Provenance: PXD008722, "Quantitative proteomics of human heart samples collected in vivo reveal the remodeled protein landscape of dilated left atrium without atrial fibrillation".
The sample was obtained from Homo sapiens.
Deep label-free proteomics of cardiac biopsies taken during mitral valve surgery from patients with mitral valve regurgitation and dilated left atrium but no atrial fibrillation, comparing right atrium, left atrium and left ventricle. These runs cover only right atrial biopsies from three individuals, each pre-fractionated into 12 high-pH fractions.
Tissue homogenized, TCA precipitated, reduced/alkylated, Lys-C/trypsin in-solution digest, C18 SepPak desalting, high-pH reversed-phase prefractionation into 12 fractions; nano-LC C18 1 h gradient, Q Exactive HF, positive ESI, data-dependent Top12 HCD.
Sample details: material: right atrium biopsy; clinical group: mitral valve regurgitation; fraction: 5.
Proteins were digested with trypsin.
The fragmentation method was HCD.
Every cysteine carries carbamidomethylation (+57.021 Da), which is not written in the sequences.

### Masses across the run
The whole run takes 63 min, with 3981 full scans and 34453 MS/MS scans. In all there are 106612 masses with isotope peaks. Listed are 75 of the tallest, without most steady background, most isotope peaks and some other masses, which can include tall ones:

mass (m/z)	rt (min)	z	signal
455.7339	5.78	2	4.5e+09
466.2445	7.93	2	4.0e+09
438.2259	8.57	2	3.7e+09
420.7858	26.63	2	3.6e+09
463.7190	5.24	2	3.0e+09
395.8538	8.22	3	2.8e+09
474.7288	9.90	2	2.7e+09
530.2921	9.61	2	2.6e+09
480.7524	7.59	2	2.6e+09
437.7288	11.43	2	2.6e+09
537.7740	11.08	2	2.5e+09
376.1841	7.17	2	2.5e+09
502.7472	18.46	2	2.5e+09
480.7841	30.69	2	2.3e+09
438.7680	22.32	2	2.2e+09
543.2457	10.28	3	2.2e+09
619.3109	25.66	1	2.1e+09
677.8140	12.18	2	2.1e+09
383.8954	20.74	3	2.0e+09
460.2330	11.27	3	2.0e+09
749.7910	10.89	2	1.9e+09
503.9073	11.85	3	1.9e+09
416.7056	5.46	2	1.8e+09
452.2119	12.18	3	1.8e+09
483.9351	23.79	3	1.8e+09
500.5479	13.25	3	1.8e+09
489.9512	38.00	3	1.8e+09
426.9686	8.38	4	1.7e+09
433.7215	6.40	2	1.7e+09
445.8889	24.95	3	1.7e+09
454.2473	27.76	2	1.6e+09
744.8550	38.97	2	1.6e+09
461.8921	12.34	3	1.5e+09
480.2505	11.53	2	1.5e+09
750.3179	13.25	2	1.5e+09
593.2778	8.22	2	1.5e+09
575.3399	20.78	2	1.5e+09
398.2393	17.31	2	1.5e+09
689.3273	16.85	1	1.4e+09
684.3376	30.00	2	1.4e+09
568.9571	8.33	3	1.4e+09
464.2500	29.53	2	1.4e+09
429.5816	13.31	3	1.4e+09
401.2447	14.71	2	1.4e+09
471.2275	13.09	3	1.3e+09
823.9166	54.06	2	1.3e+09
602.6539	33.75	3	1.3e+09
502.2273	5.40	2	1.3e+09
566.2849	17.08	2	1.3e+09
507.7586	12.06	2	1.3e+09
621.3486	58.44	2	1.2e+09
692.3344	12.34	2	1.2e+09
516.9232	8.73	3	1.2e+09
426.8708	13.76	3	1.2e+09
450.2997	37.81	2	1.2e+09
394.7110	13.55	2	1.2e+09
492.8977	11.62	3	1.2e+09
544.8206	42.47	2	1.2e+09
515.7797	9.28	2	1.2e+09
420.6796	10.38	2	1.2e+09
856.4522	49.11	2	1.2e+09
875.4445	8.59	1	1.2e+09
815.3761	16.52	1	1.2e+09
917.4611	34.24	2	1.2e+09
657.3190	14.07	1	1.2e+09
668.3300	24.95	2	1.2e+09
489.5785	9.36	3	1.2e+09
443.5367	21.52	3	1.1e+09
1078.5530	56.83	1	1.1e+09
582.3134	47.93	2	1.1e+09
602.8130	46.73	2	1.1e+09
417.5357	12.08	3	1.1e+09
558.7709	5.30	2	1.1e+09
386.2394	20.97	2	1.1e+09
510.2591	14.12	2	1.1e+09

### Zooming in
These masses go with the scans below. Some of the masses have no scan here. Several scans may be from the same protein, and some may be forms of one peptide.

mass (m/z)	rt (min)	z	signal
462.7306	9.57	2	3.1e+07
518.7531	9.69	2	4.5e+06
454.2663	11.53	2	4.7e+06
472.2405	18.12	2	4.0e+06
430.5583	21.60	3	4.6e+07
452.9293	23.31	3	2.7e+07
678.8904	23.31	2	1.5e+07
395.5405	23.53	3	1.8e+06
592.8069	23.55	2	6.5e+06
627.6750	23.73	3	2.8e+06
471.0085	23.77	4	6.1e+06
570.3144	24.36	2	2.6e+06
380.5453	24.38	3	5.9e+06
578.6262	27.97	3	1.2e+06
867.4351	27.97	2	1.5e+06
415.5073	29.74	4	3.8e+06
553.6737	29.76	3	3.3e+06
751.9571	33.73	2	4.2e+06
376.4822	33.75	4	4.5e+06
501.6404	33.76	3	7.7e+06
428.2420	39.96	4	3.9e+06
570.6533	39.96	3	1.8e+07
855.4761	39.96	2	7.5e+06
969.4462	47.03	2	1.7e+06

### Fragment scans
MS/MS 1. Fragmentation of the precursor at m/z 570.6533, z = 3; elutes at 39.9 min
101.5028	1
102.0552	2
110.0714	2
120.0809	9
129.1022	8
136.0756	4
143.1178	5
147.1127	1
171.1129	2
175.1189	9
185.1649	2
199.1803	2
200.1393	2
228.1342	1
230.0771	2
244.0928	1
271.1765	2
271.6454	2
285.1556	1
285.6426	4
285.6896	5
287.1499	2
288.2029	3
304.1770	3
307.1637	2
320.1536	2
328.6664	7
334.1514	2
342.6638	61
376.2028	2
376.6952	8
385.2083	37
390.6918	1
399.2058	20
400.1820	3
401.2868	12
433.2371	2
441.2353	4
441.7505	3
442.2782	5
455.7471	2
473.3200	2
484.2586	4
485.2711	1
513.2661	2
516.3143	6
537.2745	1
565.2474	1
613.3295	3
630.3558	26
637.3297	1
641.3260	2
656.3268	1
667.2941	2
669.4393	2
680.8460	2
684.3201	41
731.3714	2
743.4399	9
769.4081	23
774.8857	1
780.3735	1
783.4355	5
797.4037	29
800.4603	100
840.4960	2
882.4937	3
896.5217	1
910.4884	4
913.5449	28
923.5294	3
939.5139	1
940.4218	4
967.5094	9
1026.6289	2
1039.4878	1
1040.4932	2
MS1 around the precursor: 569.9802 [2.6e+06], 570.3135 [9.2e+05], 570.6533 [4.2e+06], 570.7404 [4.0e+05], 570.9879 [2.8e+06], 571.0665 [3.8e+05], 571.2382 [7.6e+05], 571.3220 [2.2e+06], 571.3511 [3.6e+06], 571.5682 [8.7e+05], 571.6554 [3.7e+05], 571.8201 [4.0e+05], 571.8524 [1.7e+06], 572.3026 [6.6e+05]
Leading candidate: FRHENIIGINDIIR
Match probability: 0.99
Identified fragments: 800.4603 = y7; 342.6638 = b5^2+; 684.3201 = b5; 797.4037 = b6; 913.5449 = y8; 630.3558 = y5; 769.4081 = a6; 399.2058 = b6^2+; 401.2868 = y3; 967.5094 = b8; 120.0809 = immonium F; 175.1189 = y1; 743.4399 = y6; 516.3143 = y4; 143.1178 = internal-IG-28; 783.4355 = y7-17; 441.2353 = b3; 484.2586 = b8^2+; 285.6426 = b4^2+; 910.4884 = b7; 613.3295 = y5-17; 400.1820 = internal-GIND; 288.2029 = y2; 304.1770 = b2; 882.4937 = a7; 334.1514 = b5-17^2+; 455.7471 = b7^2+; 171.1129 = internal-IG; 271.1765 = y2-17; 1026.6289 = y9; 200.1393 = internal-NI-28; 667.2941 = b5-17; 110.0714 = immonium H; 287.1499 = b2-17; 230.0771 = internal-ND; 102.0552 = immonium E; 656.3268 = a5; 390.6918 = b6-17^2+; 780.3735 = b6-17; 228.1342 = internal-NI; 896.5217 = y8-17; 939.5139 = a8; 244.0928 = internal-EN; 285.1556 = internal-GIN

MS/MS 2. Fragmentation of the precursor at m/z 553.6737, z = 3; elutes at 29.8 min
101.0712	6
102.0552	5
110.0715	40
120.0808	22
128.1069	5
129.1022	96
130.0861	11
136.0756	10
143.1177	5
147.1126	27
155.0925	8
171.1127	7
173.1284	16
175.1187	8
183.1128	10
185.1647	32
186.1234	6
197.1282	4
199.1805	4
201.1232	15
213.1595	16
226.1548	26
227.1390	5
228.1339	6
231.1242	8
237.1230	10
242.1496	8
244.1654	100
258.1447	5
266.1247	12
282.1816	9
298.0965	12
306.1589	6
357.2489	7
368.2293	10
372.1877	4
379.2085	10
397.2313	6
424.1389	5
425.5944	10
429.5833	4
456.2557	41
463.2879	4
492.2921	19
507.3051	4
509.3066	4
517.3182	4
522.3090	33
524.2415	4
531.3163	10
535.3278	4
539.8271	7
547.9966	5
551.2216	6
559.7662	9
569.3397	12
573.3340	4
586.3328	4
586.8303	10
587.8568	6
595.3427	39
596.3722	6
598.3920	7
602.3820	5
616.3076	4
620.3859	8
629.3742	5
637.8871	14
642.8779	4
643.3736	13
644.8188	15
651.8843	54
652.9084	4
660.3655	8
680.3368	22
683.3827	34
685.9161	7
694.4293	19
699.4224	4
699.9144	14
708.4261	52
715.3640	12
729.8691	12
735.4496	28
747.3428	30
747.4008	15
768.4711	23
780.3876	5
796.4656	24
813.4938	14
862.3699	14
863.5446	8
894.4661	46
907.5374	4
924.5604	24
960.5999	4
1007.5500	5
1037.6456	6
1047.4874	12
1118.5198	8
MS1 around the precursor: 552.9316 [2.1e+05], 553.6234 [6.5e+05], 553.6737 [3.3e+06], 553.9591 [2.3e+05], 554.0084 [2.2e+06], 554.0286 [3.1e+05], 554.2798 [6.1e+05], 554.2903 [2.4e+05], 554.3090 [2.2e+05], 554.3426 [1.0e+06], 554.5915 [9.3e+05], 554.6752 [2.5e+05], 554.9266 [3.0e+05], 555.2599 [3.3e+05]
Leading candidate: RALDLNLKHQILPK
Match probability: 0.99
Identified fragments: 244.1654 = y2; 129.1022 = y1-18; 651.8843 = b11^2+; 708.4261 = b12^2+; 456.2557 = b4; 110.0715 = immonium H; 595.3427 = b10^2+; 683.3827 = b6; 522.3090 = b9-18^2+; 735.4496 = y6; 147.1126 = y1; 226.1548 = y2-18; 924.5604 = b8; 796.4656 = b7; 768.4711 = a7; 492.2921 = internal-HQIL; 699.9144 = b12-17^2+; 643.3736 = b11-17^2+; 266.1247 = internal-HQ; 569.3397 = b5; 130.0861 = y1-17; 379.2085 = internal-HQI; 368.2293 = y6^2+; 531.3163 = b9^2+; 586.8303 = b10-17^2+; 863.5446 = y7; 242.1496 = internal-QI; 357.2489 = y3; 598.3920 = y5; 101.0712 = immonium Q; 228.1339 = internal-LN; 602.3820 = y10^2+; 547.9966 = prec-17^3+; 227.1390 = y2-17; 642.8779 = b11-18^2+; 699.4224 = b12-18^2+; 507.3051 = internal-LKHQ; 907.5374 = b8-17; 586.3328 = b10-18^2+
Probable second peptide in the scan: VLFSSNGGVVK (2+), giving 213.1595 = b2; 573.3340 = y6; 660.3655 = y7; 747.4008 = y8; 894.4661 = y9; 1007.5500 = y10

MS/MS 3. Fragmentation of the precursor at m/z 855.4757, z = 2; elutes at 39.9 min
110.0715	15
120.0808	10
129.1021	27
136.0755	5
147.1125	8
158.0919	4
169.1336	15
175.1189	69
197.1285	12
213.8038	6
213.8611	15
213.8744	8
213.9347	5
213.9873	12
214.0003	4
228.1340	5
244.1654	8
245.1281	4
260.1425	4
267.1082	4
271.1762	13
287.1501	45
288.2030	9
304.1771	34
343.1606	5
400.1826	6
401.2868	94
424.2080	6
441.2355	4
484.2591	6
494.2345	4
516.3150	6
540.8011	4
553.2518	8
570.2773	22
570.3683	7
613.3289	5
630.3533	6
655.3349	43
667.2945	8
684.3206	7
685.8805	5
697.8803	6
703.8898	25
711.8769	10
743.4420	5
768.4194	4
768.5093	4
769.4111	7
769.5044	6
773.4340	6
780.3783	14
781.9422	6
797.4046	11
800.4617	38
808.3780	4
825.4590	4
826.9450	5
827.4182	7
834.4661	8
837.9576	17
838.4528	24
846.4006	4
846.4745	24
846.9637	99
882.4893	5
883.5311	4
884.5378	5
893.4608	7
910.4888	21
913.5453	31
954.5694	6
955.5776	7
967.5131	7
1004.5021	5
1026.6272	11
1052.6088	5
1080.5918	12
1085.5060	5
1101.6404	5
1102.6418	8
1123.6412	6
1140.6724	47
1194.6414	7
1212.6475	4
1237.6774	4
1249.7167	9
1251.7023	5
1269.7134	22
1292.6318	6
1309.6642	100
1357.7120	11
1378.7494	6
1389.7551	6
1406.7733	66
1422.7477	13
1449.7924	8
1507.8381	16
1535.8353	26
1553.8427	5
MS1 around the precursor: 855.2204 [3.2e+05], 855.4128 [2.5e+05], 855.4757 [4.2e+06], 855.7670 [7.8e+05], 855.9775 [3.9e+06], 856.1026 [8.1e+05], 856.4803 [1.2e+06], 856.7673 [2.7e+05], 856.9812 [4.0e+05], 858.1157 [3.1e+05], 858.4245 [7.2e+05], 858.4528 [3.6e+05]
Same neutral mass as scan 1, in a different charge state and at about the same time. Shared peaks include scan 1's y2, y3, y4, y5, y6, y7, y8 and y9.
Leading candidate: FRHENIIGINDIIR
Match probability: 0.99
Identified fragments: 1309.6642 = b11; 846.9637 = prec-17^2+; 401.2868 = y3; 175.1189 = y1; 1406.7733 = y12; 1140.6724 = y10; 287.1501 = b2-17; 655.3349 = b11^2+; 800.4617 = y7; 304.1771 = b2; 913.5453 = y8; 1535.8353 = b13; 703.8898 = y12^2+; 846.4745 = prec-18^2+; 570.2773 = b4; 1269.7134 = y11; 910.4888 = b7; 1507.8381 = a13; 110.0715 = immonium H; 780.3783 = b6-17; 271.1762 = y2-17; 1422.7477 = b12; 1080.5918 = b9; 797.4046 = b6; 1026.6272 = y9; 711.8769 = b12^2+; 120.0808 = immonium F; 288.2030 = y2; 667.2945 = b5-17; 553.2518 = b4-17; 893.4608 = b7-17; 1194.6414 = b10; 769.4111 = a6; 684.3206 = b5; 967.5131 = b8; 1123.6412 = y10-17; 773.4340 = y13-17^2+; 781.9422 = y13^2+; 1292.6318 = b11-17; 630.3533 = y5; 516.3150 = y4; 484.2591 = b8^2+; 424.2080 = b3-17; 1389.7551 = y12-17; 400.1826 = internal-GIND; 743.4420 = y6; 882.4893 = a7; 1251.7023 = y11-18; 343.1606 = internal-IND; 613.3289 = y5-17; 228.1340 = internal-NI; 441.2355 = b3; 540.8011 = b9^2+; 768.4194 = b13^2+; 267.1082 = internal-HE; 158.0919 = y1-17; 494.2345 = internal-HENI

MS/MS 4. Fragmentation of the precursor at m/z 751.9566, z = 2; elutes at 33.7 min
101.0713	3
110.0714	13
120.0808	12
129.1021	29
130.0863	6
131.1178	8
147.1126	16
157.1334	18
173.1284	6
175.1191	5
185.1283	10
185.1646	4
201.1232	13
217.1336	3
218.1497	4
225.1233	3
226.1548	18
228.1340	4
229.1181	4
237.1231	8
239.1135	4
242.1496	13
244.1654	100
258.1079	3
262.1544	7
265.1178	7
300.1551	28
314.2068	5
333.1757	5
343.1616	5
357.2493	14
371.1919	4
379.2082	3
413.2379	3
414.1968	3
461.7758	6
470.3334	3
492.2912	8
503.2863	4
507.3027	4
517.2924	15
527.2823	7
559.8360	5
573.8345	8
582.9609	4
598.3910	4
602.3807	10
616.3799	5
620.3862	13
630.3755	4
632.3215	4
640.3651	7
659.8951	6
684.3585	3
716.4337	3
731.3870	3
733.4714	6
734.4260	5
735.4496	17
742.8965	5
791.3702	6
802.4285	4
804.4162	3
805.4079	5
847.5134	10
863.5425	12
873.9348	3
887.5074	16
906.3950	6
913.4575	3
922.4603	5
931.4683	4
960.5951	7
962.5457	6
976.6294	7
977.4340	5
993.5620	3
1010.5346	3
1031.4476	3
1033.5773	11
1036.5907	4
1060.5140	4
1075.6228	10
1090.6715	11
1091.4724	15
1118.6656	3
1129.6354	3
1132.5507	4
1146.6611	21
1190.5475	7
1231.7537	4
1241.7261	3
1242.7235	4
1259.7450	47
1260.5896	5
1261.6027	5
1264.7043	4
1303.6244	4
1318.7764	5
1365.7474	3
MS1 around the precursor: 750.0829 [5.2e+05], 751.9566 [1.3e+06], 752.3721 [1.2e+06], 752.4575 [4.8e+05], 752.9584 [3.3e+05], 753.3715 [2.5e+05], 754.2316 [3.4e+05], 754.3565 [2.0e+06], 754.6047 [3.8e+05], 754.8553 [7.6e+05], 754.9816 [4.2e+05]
Relative to scan 2, the neutral mass is about 156.10 Da lighter. Recurring here: scan 2's y1, y2, y3, y5, y6, y7 and y10^2+. Shifted by that mass, divided by the ion's charge: that scan's b4 to 300.1551 (b3 here), b5 to 413.2379 (b4 here), b6 to 527.2823 (b5 here), b7 to 640.3651 (b6 here), b10^2+ to 517.2924 (b9^2+ here).
Leading candidate: ALDLNLKHQILPK
Match probability: 0.99
Identified fragments: 244.1654 = y2; 1259.7450 = b11; 129.1021 = y1-18; 300.1551 = b3; 1146.6611 = b10; 226.1548 = y2-18; 157.1334 = a2; 735.4496 = y6; 887.5074 = b8-18; 147.1126 = y1; 517.2924 = b9^2+; 357.2493 = y3; 110.0714 = immonium H; 201.1232 = internal-LD-28; 242.1496 = internal-QI; 863.5425 = y7; 1090.6715 = y9; 1033.5773 = b9; 602.3807 = y10^2+; 185.1283 = b2; 492.2912 = internal-HQIL; 573.8345 = b10^2+; 640.3651 = b6; 976.6294 = y8; 527.2823 = b5; 659.8951 = y11^2+; 130.0863 = y1-17; 1318.7764 = y11; 343.1616 = internal-DLN; 1231.7537 = a11; 507.3027 = internal-LKHQ; 1242.7235 = b11-17; 630.3755 = b11^2+; 598.3910 = y5; 229.1181 = internal-LD; 228.1340 = internal-LN; 379.2082 = internal-HQI; 101.0713 = immonium Q; 413.2379 = b4; 716.4337 = y12^2+; 1118.6656 = a10; 1129.6354 = b10-17; 1241.7261 = b11-18; 470.3334 = y4

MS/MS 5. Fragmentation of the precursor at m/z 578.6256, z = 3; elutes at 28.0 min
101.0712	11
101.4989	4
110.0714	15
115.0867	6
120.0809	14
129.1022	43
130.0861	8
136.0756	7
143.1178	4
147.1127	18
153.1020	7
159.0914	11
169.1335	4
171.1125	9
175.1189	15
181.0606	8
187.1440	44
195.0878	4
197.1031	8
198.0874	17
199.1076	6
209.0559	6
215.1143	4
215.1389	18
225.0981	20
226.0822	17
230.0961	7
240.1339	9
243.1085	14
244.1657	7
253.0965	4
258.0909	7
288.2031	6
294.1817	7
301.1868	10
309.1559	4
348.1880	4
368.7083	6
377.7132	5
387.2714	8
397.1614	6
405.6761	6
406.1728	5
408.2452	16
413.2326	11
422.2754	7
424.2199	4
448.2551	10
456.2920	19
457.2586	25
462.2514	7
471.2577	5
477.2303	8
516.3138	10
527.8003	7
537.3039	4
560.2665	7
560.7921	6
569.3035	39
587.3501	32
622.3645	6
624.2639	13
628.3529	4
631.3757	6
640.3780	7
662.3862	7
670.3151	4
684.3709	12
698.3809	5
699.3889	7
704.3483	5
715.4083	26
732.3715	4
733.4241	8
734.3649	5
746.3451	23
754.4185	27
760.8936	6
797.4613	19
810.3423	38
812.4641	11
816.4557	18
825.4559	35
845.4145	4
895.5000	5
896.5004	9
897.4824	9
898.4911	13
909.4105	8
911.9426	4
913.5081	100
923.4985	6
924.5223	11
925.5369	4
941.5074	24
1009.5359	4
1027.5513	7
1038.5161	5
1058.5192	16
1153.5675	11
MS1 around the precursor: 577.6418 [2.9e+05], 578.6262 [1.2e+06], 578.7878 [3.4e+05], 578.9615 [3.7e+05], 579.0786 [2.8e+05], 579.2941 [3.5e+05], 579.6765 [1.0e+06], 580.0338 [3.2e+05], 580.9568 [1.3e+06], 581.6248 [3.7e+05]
Leading candidate: SRVLPSNAVWM(ox)ENSK
Match probability: 0.99
Identified fragments: 129.1022 = y1-18; 810.3423 = y6; 825.4559 = b8; 754.4185 = b7; 746.3451 = y6-64; 456.2920 = b4; 797.4613 = a8; 147.1127 = y1; 624.2639 = y5; 413.2326 = b8^2+; 924.5223 = b9; 159.0914 = immonium W; 130.0861 = y1-17; 477.2303 = y4; 909.4105 = y7; 560.2665 = y5-64; 640.3780 = b6; 397.1614 = y6-17^2+; 368.7083 = b7-18^2+; 622.3645 = b6-18; 405.6761 = y6^2+; 377.7132 = b7^2+; 845.4145 = y7-64; 348.1880 = y3

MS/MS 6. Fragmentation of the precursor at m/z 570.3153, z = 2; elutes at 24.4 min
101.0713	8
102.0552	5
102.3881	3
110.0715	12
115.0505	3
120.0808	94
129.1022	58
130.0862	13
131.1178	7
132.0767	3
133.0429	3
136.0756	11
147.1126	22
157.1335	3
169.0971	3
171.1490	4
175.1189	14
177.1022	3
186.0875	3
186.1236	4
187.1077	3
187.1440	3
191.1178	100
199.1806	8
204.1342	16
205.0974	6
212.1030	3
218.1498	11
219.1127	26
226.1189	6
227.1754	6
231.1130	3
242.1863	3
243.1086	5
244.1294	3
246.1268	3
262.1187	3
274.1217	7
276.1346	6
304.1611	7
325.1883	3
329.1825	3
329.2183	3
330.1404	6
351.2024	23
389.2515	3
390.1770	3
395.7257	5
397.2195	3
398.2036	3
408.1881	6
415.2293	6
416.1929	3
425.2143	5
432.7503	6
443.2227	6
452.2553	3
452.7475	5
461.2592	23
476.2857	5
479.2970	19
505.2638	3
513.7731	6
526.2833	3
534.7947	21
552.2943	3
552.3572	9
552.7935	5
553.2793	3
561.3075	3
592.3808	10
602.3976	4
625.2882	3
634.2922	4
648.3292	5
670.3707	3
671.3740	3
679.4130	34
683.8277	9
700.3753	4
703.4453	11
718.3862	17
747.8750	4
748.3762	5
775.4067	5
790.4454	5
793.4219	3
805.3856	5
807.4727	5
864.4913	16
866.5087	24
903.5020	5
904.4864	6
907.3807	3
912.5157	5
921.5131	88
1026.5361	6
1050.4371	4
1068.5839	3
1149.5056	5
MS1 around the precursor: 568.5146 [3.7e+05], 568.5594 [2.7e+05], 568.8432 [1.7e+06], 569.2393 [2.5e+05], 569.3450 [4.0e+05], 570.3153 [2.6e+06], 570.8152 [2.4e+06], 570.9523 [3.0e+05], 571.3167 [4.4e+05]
Leading candidate: AFGGQSLKFGK
Match probability: 0.99
Identified fragments: 191.1178 = a2; 120.0808 = immonium F; 921.5131 = y9; 129.1022 = y1-18; 679.4130 = y6; 219.1127 = b2; 461.2592 = y9^2+; 351.2024 = y3; 147.1126 = y1; 534.7947 = y10^2+; 479.2970 = y4; 204.1342 = y2; 864.4913 = y8; 130.0862 = y1-17; 592.3808 = y5; 101.0713 = immonium Q; 205.0974 = internal-FG; 276.1346 = b3; 432.7503 = y8^2+; 330.1404 = internal-GGQS; 904.4864 = y9-17; 243.1086 = internal-GGQ; 790.4454 = y7-17; 807.4727 = y7; 395.7257 = y7-17^2+; 903.5020 = y9-18; 476.2857 = internal-SLKF; 452.7475 = y9-17^2+; 186.1236 = y2-18; 242.1863 = internal-LK; 115.0505 = internal-GG; 186.0875 = internal-GQ; 389.2515 = internal-LKF; 1068.5839 = y10; 561.3075 = prec-18^2+; 262.1187 = internal-FGG; 187.1077 = y2-17; 329.2183 = internal-SLK; 526.2833 = y10-17^2+; 390.1770 = internal-FGGQ; 177.1022 = internal-FG-28; 329.1825 = internal-QSL; 452.2553 = y9-18^2+

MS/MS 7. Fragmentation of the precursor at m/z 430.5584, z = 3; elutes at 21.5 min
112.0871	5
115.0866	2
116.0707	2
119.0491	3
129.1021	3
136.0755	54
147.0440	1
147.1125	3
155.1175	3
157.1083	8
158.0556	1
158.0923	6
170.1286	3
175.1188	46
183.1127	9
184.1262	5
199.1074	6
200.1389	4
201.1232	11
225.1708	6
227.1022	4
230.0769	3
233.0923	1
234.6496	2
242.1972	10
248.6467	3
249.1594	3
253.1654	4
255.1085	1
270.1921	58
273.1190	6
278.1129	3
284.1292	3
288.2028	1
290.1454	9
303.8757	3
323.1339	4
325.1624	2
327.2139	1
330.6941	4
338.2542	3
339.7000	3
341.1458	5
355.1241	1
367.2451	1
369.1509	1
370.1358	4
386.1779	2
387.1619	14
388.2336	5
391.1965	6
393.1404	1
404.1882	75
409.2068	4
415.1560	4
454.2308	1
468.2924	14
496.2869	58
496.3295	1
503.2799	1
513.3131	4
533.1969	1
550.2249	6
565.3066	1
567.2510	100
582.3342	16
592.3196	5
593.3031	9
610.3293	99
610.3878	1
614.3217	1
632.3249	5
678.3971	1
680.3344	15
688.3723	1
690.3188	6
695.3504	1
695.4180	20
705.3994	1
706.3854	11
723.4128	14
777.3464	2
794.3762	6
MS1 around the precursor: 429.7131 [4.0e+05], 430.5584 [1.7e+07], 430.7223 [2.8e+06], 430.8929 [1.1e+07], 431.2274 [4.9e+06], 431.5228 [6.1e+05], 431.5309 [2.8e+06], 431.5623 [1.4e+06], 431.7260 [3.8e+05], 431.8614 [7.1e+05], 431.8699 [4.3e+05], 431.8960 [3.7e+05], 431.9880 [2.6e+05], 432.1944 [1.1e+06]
Leading candidate: RLPENLYNDR
Match probability: 0.99
Identified fragments: 567.2510 = y4; 610.3293 = b5; 404.1882 = y3; 496.2869 = b4; 270.1921 = b2; 136.0755 = immonium Y; 175.1188 = y1; 695.4180 = a6; 582.3342 = a5; 680.3344 = y5; 468.2924 = a4; 723.4128 = b6; 387.1619 = y3-17; 706.3854 = b6-17; 242.1972 = a2; 593.3031 = b5-17; 290.1454 = y2; 157.1083 = y1-18; 391.1965 = internal-NLY; 199.1074 = internal-PE-28; 550.2249 = y4-17; 273.1190 = y2-17; 158.0923 = y1-17; 794.3762 = y6; 112.0871 = immonium R-17; 341.1458 = internal-PEN; 184.1262 = b3^2+; 592.3196 = b5-18; 227.1022 = internal-PE; 253.1654 = b2-17; 323.1339 = internal-PEN-18; 230.0769 = internal-ND; 284.1292 = y4^2+; 248.6467 = b4^2+; 278.1129 = internal-YN; 777.3464 = y6-17; 386.1779 = y3-18; 705.3994 = b6-18; 393.1404 = internal-YND; 367.2451 = b3; 454.2308 = internal-LPEN

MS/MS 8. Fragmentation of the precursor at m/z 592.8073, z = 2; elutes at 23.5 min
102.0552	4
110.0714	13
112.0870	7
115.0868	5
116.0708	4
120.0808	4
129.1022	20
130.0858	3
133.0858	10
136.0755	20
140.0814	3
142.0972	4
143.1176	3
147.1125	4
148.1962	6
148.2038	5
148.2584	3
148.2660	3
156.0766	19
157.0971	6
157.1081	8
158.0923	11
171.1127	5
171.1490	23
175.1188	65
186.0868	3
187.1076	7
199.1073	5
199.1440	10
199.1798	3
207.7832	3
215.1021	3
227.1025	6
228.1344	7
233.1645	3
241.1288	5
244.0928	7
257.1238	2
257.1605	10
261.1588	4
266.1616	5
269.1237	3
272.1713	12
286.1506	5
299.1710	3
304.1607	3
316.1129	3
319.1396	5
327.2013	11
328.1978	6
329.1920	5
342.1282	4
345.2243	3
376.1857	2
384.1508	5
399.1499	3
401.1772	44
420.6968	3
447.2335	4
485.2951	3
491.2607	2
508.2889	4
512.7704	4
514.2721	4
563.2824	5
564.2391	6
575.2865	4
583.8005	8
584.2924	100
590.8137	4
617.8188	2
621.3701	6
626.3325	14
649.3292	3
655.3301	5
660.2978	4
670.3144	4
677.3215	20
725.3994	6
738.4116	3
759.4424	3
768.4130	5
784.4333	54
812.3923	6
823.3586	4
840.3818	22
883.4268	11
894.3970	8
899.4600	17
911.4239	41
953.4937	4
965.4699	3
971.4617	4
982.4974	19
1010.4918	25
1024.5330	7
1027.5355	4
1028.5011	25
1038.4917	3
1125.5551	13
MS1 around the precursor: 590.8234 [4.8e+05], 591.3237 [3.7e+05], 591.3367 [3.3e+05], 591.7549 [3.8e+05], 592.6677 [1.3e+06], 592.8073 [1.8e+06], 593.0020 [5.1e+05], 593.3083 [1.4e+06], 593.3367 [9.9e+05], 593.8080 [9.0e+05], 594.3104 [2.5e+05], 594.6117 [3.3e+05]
Leading candidate: REDYLYAVR
Match probability: 0.99
Identified fragments: 584.2924 = prec-17^2+; 175.1188 = y1; 784.4333 = y6; 401.1772 = b3; 911.4239 = b7; 1010.4918 = b8; 1028.5011 = y8; 840.3818 = b6; 677.3215 = b5; 136.0755 = immonium Y; 982.4974 = a8; 899.4600 = y7; 158.0923 = y1-17; 883.4268 = a7; 257.1605 = y2-17; 583.8005 = prec-18^2+; 157.1081 = y1-18; 894.3970 = b7-17; 112.0870 = immonium R-17; 564.2391 = b4; 812.3923 = a6; 328.1978 = y3-17; 621.3701 = y5; 384.1508 = b3-17; 286.1506 = b2; 171.1127 = internal-AV; 508.2889 = y4; 823.3586 = b6-17; 102.0552 = immonium E; 660.2978 = b5-17; 420.6968 = b6^2+; 143.1176 = internal-AV-28; 649.3292 = a5; 345.2243 = y3; 269.1237 = b2-17; 491.2607 = y4-17

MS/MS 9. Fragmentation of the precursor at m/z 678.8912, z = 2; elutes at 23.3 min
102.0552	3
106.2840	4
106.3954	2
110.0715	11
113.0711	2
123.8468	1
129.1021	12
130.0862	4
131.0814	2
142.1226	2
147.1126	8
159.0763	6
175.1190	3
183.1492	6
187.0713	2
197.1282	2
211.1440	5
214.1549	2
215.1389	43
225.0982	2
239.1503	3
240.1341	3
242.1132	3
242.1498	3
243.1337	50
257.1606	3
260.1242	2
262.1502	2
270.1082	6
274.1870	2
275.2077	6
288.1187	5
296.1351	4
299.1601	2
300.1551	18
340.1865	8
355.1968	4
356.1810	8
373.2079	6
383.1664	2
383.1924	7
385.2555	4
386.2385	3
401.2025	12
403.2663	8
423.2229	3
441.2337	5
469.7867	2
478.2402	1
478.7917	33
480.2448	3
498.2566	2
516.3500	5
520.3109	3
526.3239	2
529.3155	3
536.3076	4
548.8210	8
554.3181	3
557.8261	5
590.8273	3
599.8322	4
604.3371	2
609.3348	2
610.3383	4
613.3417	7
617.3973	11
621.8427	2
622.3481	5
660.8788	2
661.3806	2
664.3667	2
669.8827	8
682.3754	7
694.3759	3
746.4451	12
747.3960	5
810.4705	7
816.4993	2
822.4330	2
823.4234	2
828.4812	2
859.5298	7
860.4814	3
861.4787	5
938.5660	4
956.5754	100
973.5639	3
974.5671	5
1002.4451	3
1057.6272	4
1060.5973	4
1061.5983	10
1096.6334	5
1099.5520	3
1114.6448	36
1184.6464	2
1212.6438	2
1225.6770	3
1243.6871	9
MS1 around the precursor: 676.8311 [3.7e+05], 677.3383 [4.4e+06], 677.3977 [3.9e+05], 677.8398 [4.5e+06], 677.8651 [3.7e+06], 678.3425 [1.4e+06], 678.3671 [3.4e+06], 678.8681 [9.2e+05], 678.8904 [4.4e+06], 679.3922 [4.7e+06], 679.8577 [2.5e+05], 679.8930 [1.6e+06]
Leading candidate: IEGTPLETIQKK
Match probability: 0.99
Identified fragments: 956.5754 = y8; 243.1337 = b2; 215.1389 = a2; 1114.6448 = y10; 478.7917 = y8^2+; 300.1551 = b3; 746.4451 = y6; 129.1021 = y1-18; 401.2025 = b4; 617.3973 = y5; 1243.6871 = y11; 403.2663 = y3; 340.1865 = internal-PLE; 147.1126 = y1; 548.8210 = y10-18^2+; 669.8827 = prec-18^2+; 383.1924 = b4-18; 613.3417 = y11-18^2+; 859.5298 = y7; 682.3754 = internal-PLETIQ; 275.2077 = y2; 159.0763 = internal-GT; 270.1082 = internal-EGT-18; 183.1492 = internal-PL-28; 373.2079 = a4; 1096.6334 = y10-18; 557.8261 = y10^2+; 441.2337 = internal-TPLE; 211.1440 = internal-PL; 288.1187 = internal-EGT; 516.3500 = y4; 622.3481 = y11^2+; 938.5660 = y8-18; 130.0862 = y1-17; 1057.6272 = y9; 385.2555 = y3-18; 554.3181 = internal-PLETI; 529.3155 = y9^2+; 102.0552 = immonium E; 480.2448 = b5-18; 257.1606 = internal-QK; 1225.6770 = y11-18; 520.3109 = y9-18^2+; 386.2385 = y3-17; 242.1498 = internal-IQ; 131.0814 = internal-GT-28; 498.2566 = b5; 214.1549 = internal-IQ-28; 187.0713 = internal-EG; 469.7867 = y8-18^2+; 823.4234 = b8-18

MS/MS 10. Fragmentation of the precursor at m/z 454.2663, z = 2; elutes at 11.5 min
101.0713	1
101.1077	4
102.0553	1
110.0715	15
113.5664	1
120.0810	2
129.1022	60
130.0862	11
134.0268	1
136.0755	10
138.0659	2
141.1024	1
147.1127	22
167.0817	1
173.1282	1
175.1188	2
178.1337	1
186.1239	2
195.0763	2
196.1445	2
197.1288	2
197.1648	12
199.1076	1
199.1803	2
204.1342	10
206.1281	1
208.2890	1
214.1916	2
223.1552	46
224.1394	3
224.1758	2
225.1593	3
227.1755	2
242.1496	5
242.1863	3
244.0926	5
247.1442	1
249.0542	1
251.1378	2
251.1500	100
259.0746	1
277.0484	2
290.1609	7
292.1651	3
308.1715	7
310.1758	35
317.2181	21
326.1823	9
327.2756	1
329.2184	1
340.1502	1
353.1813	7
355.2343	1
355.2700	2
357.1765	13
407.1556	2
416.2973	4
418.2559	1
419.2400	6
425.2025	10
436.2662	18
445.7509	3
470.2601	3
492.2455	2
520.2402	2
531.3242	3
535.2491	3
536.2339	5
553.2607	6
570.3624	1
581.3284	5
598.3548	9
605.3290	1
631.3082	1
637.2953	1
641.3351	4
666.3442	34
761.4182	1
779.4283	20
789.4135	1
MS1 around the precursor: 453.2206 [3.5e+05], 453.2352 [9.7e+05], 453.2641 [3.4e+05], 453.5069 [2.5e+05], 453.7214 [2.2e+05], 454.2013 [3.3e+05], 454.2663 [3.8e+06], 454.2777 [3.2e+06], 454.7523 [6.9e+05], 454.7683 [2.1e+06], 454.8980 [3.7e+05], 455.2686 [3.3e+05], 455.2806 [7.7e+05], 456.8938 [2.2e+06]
Leading candidate: KLVEQYK
Match probability: 0.70
Identified fragments: 129.1022 = y1-18; 310.1758 = y2; 666.3442 = y5; 147.1127 = y1; 779.4283 = y6; 357.1765 = internal-VEQ; 130.0862 = y1-17; 136.0755 = immonium Y; 598.3548 = b5; 581.3284 = b5-17; 101.1077 = a1; 292.1651 = y2-18; 445.7509 = prec-17^2+; 242.1863 = b2; 225.1593 = b2-17; 470.2601 = internal-LVEQ; 214.1916 = a2; 224.1758 = b2-18; 520.2402 = internal-VEQY; 102.0553 = immonium E; 101.0713 = immonium Q; 761.4182 = b6; 570.3624 = a5

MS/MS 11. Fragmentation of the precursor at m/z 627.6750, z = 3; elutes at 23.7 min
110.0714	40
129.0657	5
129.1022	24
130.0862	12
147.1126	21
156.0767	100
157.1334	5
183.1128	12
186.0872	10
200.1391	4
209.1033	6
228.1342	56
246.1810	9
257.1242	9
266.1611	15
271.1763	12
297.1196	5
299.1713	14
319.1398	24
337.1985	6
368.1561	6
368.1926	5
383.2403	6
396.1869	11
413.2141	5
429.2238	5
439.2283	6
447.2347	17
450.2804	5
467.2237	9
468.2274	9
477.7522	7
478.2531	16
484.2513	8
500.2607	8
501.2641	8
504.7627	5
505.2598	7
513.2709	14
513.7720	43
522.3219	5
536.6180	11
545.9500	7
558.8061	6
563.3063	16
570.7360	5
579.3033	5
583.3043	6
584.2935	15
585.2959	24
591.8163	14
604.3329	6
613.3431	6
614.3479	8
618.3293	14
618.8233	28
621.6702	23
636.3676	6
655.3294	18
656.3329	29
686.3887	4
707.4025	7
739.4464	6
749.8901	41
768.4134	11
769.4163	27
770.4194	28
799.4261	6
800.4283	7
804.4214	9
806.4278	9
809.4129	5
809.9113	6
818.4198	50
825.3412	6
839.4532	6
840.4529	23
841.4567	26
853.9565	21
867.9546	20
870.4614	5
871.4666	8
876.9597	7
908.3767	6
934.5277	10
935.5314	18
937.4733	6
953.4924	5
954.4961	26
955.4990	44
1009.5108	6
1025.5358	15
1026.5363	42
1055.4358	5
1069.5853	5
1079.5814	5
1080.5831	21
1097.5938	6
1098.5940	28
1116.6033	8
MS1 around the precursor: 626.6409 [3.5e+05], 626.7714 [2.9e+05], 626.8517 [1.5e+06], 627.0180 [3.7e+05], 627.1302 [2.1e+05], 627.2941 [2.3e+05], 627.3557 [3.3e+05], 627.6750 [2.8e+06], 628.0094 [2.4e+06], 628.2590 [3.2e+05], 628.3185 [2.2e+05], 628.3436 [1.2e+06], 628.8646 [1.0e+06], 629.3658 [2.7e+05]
Leading candidate: LREIVGASTNWRDHVK
Match probability: 0.90
Identified fragments: 228.1342 = internal-VGA; 818.4198 = b14^2+; 749.8901 = b13^2+; 110.0714 = immonium H; 954.4961 = y7; 129.1022 = y1-18; 840.4529 = y6; 621.6702 = prec-18^3+; 147.1126 = y1; 867.9546 = b15^2+; 130.0862 = y1-17; 246.1810 = y2; 477.7522 = y7^2+; 937.4733 = y7-17; 383.2403 = y3; 809.9113 = b14-17^2+; 739.4464 = b7; 809.4129 = b14-18^2+

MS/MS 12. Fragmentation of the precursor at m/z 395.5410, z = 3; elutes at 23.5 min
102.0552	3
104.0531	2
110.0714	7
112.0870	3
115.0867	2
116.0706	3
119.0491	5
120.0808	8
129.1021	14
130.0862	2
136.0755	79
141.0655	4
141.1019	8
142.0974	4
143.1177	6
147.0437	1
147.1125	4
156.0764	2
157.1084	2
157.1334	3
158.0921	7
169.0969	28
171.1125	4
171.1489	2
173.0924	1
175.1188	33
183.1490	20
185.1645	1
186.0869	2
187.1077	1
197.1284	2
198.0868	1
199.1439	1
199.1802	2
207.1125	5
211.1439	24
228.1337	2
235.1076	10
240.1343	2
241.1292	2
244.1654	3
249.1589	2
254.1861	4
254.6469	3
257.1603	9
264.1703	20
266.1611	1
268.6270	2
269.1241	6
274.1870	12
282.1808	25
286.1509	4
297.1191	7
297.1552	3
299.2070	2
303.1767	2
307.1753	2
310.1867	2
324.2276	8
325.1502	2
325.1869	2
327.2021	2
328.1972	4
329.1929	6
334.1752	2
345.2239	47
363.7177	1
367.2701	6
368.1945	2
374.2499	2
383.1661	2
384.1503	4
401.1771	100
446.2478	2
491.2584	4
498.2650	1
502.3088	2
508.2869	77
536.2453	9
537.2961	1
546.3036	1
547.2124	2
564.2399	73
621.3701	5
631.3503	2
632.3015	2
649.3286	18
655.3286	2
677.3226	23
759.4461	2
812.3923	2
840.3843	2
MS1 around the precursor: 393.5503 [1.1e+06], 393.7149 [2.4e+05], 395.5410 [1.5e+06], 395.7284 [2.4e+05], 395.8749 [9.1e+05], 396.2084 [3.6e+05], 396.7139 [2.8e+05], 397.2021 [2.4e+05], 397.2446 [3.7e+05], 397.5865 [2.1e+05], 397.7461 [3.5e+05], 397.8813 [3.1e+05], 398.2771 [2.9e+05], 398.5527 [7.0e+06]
Same neutral mass as scan 8, at another charge and at about the same time. The peaks in common include scan 8's b3, b4, b5, b6, y1, y3, y4 and y5.
Leading candidate: REDYLYAVR
Match probability: 0.99
Identified fragments: 401.1771 = b3; 136.0755 = immonium Y; 508.2869 = y4; 564.2399 = b4; 345.2239 = y3; 175.1188 = y1; 677.3226 = b5; 649.3286 = a5; 274.1870 = y2; 235.1076 = internal-YA; 257.1603 = y2-17; 536.2453 = a4; 158.0921 = y1-17; 143.1177 = internal-AV-28; 269.1241 = b2-17; 207.1125 = internal-YA-28; 621.3701 = y5; 328.1972 = y3-17; 384.1503 = b3-17; 491.2584 = y4-17; 171.1125 = internal-AV; 286.1509 = b2; 112.0870 = immonium R-17; 102.0552 = immonium E; 254.6469 = y4^2+; 812.3923 = a6; 840.3843 = b6; 383.1661 = b3-18; 334.1752 = internal-YAV; 157.1084 = y1-18; 547.2124 = b4-17

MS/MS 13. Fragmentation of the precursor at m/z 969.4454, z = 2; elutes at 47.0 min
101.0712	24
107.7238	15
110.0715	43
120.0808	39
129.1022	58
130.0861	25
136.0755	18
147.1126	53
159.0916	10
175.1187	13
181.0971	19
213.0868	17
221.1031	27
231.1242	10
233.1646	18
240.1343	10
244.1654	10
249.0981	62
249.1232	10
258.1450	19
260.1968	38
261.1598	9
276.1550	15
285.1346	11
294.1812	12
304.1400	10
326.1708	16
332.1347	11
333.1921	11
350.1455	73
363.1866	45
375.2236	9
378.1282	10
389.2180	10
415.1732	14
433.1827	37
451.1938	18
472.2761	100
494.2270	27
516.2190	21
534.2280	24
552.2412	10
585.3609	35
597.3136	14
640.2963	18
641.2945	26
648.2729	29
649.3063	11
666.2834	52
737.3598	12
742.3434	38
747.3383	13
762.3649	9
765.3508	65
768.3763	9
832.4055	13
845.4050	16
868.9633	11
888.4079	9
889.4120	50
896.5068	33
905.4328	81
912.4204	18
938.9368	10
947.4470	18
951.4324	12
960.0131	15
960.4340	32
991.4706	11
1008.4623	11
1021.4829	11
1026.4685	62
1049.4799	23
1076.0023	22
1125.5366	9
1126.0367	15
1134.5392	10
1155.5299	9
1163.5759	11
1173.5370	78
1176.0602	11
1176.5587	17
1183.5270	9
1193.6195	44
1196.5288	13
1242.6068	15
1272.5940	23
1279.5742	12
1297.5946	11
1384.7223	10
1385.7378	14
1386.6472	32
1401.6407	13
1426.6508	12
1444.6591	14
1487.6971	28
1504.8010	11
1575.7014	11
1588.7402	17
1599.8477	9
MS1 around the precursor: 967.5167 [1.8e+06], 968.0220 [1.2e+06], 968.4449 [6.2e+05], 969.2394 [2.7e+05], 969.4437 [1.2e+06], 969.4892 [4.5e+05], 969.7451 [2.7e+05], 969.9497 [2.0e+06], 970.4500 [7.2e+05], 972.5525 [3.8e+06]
Leading candidate: (pyro)-QHTTTNVFHFTFMSEK
Match probability: 0.99
Identified fragments: 1173.5370 = y9; 350.1455 = b3; 765.3508 = b7; 1026.4685 = y8; 249.0981 = b2; 129.1022 = y1-18; 147.1126 = y1; 666.2834 = b6; 889.4120 = y7; 363.1866 = y3; 110.0715 = immonium H; 120.0808 = immonium F; 742.3434 = y6; 433.1827 = b4-18; 1386.6472 = y11; 960.4340 = prec-18^2+; 648.2729 = b6-18; 1487.6971 = y12; 494.2270 = y4; 221.1031 = a2; 641.2945 = y5; 130.0861 = y1-17; 101.0712 = immonium Q; 534.2280 = b5-18; 1049.4799 = b9; 258.1450 = y2-18; 451.1938 = b4; 912.4204 = b8; 640.2963 = b11-18^2+; 1588.7402 = y13; 845.4050 = y14^2+; 276.1550 = y2; 1444.6591 = b12; 747.3383 = b7-18; 1426.6508 = b12-18; 1279.5742 = b11-18; 737.3598 = a7; 1297.5946 = b11; 649.3063 = b11^2+; 332.1347 = b3-18; 1021.4829 = a9; 1575.7014 = b13; 285.1346 = internal-FH; 1008.4623 = y8-18; 249.1232 = internal-FT; 552.2412 = b5; 1155.5299 = y9-18

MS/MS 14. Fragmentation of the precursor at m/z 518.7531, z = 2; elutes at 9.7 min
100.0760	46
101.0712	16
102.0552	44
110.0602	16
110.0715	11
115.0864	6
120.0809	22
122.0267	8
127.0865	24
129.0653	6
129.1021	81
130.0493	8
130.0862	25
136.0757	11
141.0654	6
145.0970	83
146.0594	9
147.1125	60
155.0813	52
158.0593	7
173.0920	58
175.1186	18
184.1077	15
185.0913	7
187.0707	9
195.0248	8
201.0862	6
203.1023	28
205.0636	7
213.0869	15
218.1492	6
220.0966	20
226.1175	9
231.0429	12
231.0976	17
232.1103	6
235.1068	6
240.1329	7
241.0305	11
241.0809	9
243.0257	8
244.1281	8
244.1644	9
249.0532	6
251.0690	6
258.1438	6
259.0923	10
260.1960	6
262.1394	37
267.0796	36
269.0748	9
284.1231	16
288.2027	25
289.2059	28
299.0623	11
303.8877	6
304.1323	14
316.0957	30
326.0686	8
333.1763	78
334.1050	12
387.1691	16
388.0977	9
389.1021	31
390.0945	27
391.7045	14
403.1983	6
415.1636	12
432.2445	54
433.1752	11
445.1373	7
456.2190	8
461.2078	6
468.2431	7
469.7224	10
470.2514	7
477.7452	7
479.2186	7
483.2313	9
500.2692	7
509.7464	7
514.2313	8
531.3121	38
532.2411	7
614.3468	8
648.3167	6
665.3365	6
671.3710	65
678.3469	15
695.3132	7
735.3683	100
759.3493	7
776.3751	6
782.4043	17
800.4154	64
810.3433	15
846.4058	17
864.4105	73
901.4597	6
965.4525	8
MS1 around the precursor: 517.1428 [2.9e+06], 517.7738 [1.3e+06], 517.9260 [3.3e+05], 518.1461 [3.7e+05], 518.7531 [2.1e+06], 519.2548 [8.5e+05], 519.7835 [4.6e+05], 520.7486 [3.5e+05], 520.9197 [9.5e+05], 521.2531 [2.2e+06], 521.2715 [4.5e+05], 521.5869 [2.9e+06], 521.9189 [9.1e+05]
Leading candidate: ATEGM(ox)VVADK
Match probability: 0.99
Identified fragments: 735.3683 = y7; 145.0970 = a2; 129.1021 = y1-18; 333.1763 = y3; 864.4105 = y8; 671.3710 = y7-64; 800.4154 = y8-64; 147.1125 = y1; 173.0920 = b2; 432.2445 = y4; 155.0813 = b2-18; 102.0552 = immonium E; 531.3121 = y5; 262.1394 = y2; 316.0957 = internal-EGM(ox)-18; 130.0862 = y1-17; 846.4058 = y8-18; 284.1231 = b3-18; 678.3469 = y6; 304.1323 = internal-GM(ox)V; 334.1050 = internal-EGM(ox); 433.1752 = internal-EGM(ox)V; 483.2313 = y9^2+; 244.1281 = y2-18; 965.4525 = y9; 614.3468 = y6-64; 509.7464 = prec-18^2+; 901.4597 = y9-64; 403.1983 = internal-GM(ox)VV

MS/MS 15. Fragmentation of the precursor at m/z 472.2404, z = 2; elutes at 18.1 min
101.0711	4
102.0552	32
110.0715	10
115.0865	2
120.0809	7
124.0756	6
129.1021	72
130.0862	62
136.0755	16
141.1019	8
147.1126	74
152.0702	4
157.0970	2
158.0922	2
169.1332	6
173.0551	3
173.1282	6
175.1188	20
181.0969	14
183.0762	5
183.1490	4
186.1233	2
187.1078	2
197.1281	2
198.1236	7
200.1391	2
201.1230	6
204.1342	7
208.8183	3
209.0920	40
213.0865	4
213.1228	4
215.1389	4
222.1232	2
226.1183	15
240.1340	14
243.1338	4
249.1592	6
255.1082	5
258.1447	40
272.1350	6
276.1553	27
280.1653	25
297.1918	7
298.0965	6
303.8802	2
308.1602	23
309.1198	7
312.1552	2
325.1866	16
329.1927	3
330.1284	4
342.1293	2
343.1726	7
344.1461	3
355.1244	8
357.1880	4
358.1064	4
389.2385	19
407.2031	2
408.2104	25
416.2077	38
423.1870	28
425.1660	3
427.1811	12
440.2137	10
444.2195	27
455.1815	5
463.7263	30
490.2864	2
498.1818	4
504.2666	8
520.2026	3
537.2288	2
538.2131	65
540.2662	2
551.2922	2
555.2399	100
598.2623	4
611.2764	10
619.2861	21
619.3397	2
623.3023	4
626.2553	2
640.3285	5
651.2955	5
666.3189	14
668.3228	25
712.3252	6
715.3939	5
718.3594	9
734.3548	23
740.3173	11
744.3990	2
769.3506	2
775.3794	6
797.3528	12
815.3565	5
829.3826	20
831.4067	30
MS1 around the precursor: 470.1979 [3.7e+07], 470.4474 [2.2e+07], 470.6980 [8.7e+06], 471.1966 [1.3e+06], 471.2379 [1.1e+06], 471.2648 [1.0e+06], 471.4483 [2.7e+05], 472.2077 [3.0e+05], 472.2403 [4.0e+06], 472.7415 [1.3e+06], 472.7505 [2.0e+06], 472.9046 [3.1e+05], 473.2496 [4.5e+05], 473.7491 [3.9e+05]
Leading candidate: DPGAVDLEK
Match probability: 0.95
Identified fragments: 555.2399 = b6; 147.1126 = y1; 129.1021 = y1-18; 130.0862 = y1-17; 258.1447 = y2-18; 102.0552 = immonium E; 463.7263 = prec-17^2+; 276.1553 = y2; 668.3228 = b7; 389.2385 = y3; 325.1866 = internal-PGAV; 226.1183 = internal-PGA; 440.2137 = b5; 504.2666 = y4; 640.3285 = a7; 213.0865 = b2; 537.2288 = b6-18

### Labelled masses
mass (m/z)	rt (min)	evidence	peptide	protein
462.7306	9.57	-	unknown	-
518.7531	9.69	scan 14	ATEGM(ox)VVADK	PSMB7
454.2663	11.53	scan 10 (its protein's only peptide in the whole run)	KLVEQYK (uncertain)	HACL1, if the peptide is right (rests on one peptide)
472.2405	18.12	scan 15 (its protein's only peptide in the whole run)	DPGAVDLEK	MIF4GD (rests on one peptide)
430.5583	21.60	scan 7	RLPENLYNDR	UQCRB
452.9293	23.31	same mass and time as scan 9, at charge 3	IEGTPLETIQKK	NDUFB3
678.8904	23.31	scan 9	IEGTPLETIQKK	NDUFB3
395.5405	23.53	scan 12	REDYLYAVR	NDUFC2 (or a close relative)
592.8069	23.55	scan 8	REDYLYAVR	NDUFC2 (or a close relative)
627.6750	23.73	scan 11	LREIVGASTNWRDHVK	ACOT9
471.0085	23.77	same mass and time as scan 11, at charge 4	LREIVGASTNWRDHVK	ACOT9
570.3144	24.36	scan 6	AFGGQSLKFGK	SDHA
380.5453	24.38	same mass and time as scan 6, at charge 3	AFGGQSLKFGK	SDHA
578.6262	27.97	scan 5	SRVLPSNAVWM(ox)ENSK	ACOT9
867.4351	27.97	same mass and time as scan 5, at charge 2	SRVLPSNAVWM(ox)ENSK	ACOT9
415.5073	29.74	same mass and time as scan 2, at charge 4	RALDLNLKHQILPK	UQCRB
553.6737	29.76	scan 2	RALDLNLKHQILPK	UQCRB
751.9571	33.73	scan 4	ALDLNLKHQILPK	UQCRB
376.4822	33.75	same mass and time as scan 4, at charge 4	ALDLNLKHQILPK	UQCRB
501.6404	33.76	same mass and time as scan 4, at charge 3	ALDLNLKHQILPK	UQCRB
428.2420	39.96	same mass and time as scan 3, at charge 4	FRHENIIGINDIIR	MAPK1
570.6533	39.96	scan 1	FRHENIIGINDIIR	MAPK1
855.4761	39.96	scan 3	FRHENIIGINDIIR	MAPK1
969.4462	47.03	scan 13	(pyro)-QHTTTNVFHFTFMSEK	ACOT9

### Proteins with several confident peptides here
- Scans 2, 4 and 7: 3 peptides of Cytochrome b-c1 complex subunit 7 (UQCRB, P14927). These scans cover residues 50-59 and 65-78 of its 111 residues.
- Scans 5, 11 and 13: 3 peptides of Acyl-coenzyme A thioesterase 9, mitochondrial (ACOT9, Q9Y305). These scans cover residues 44-59, 278-292 and 384-399 of its 439 residues.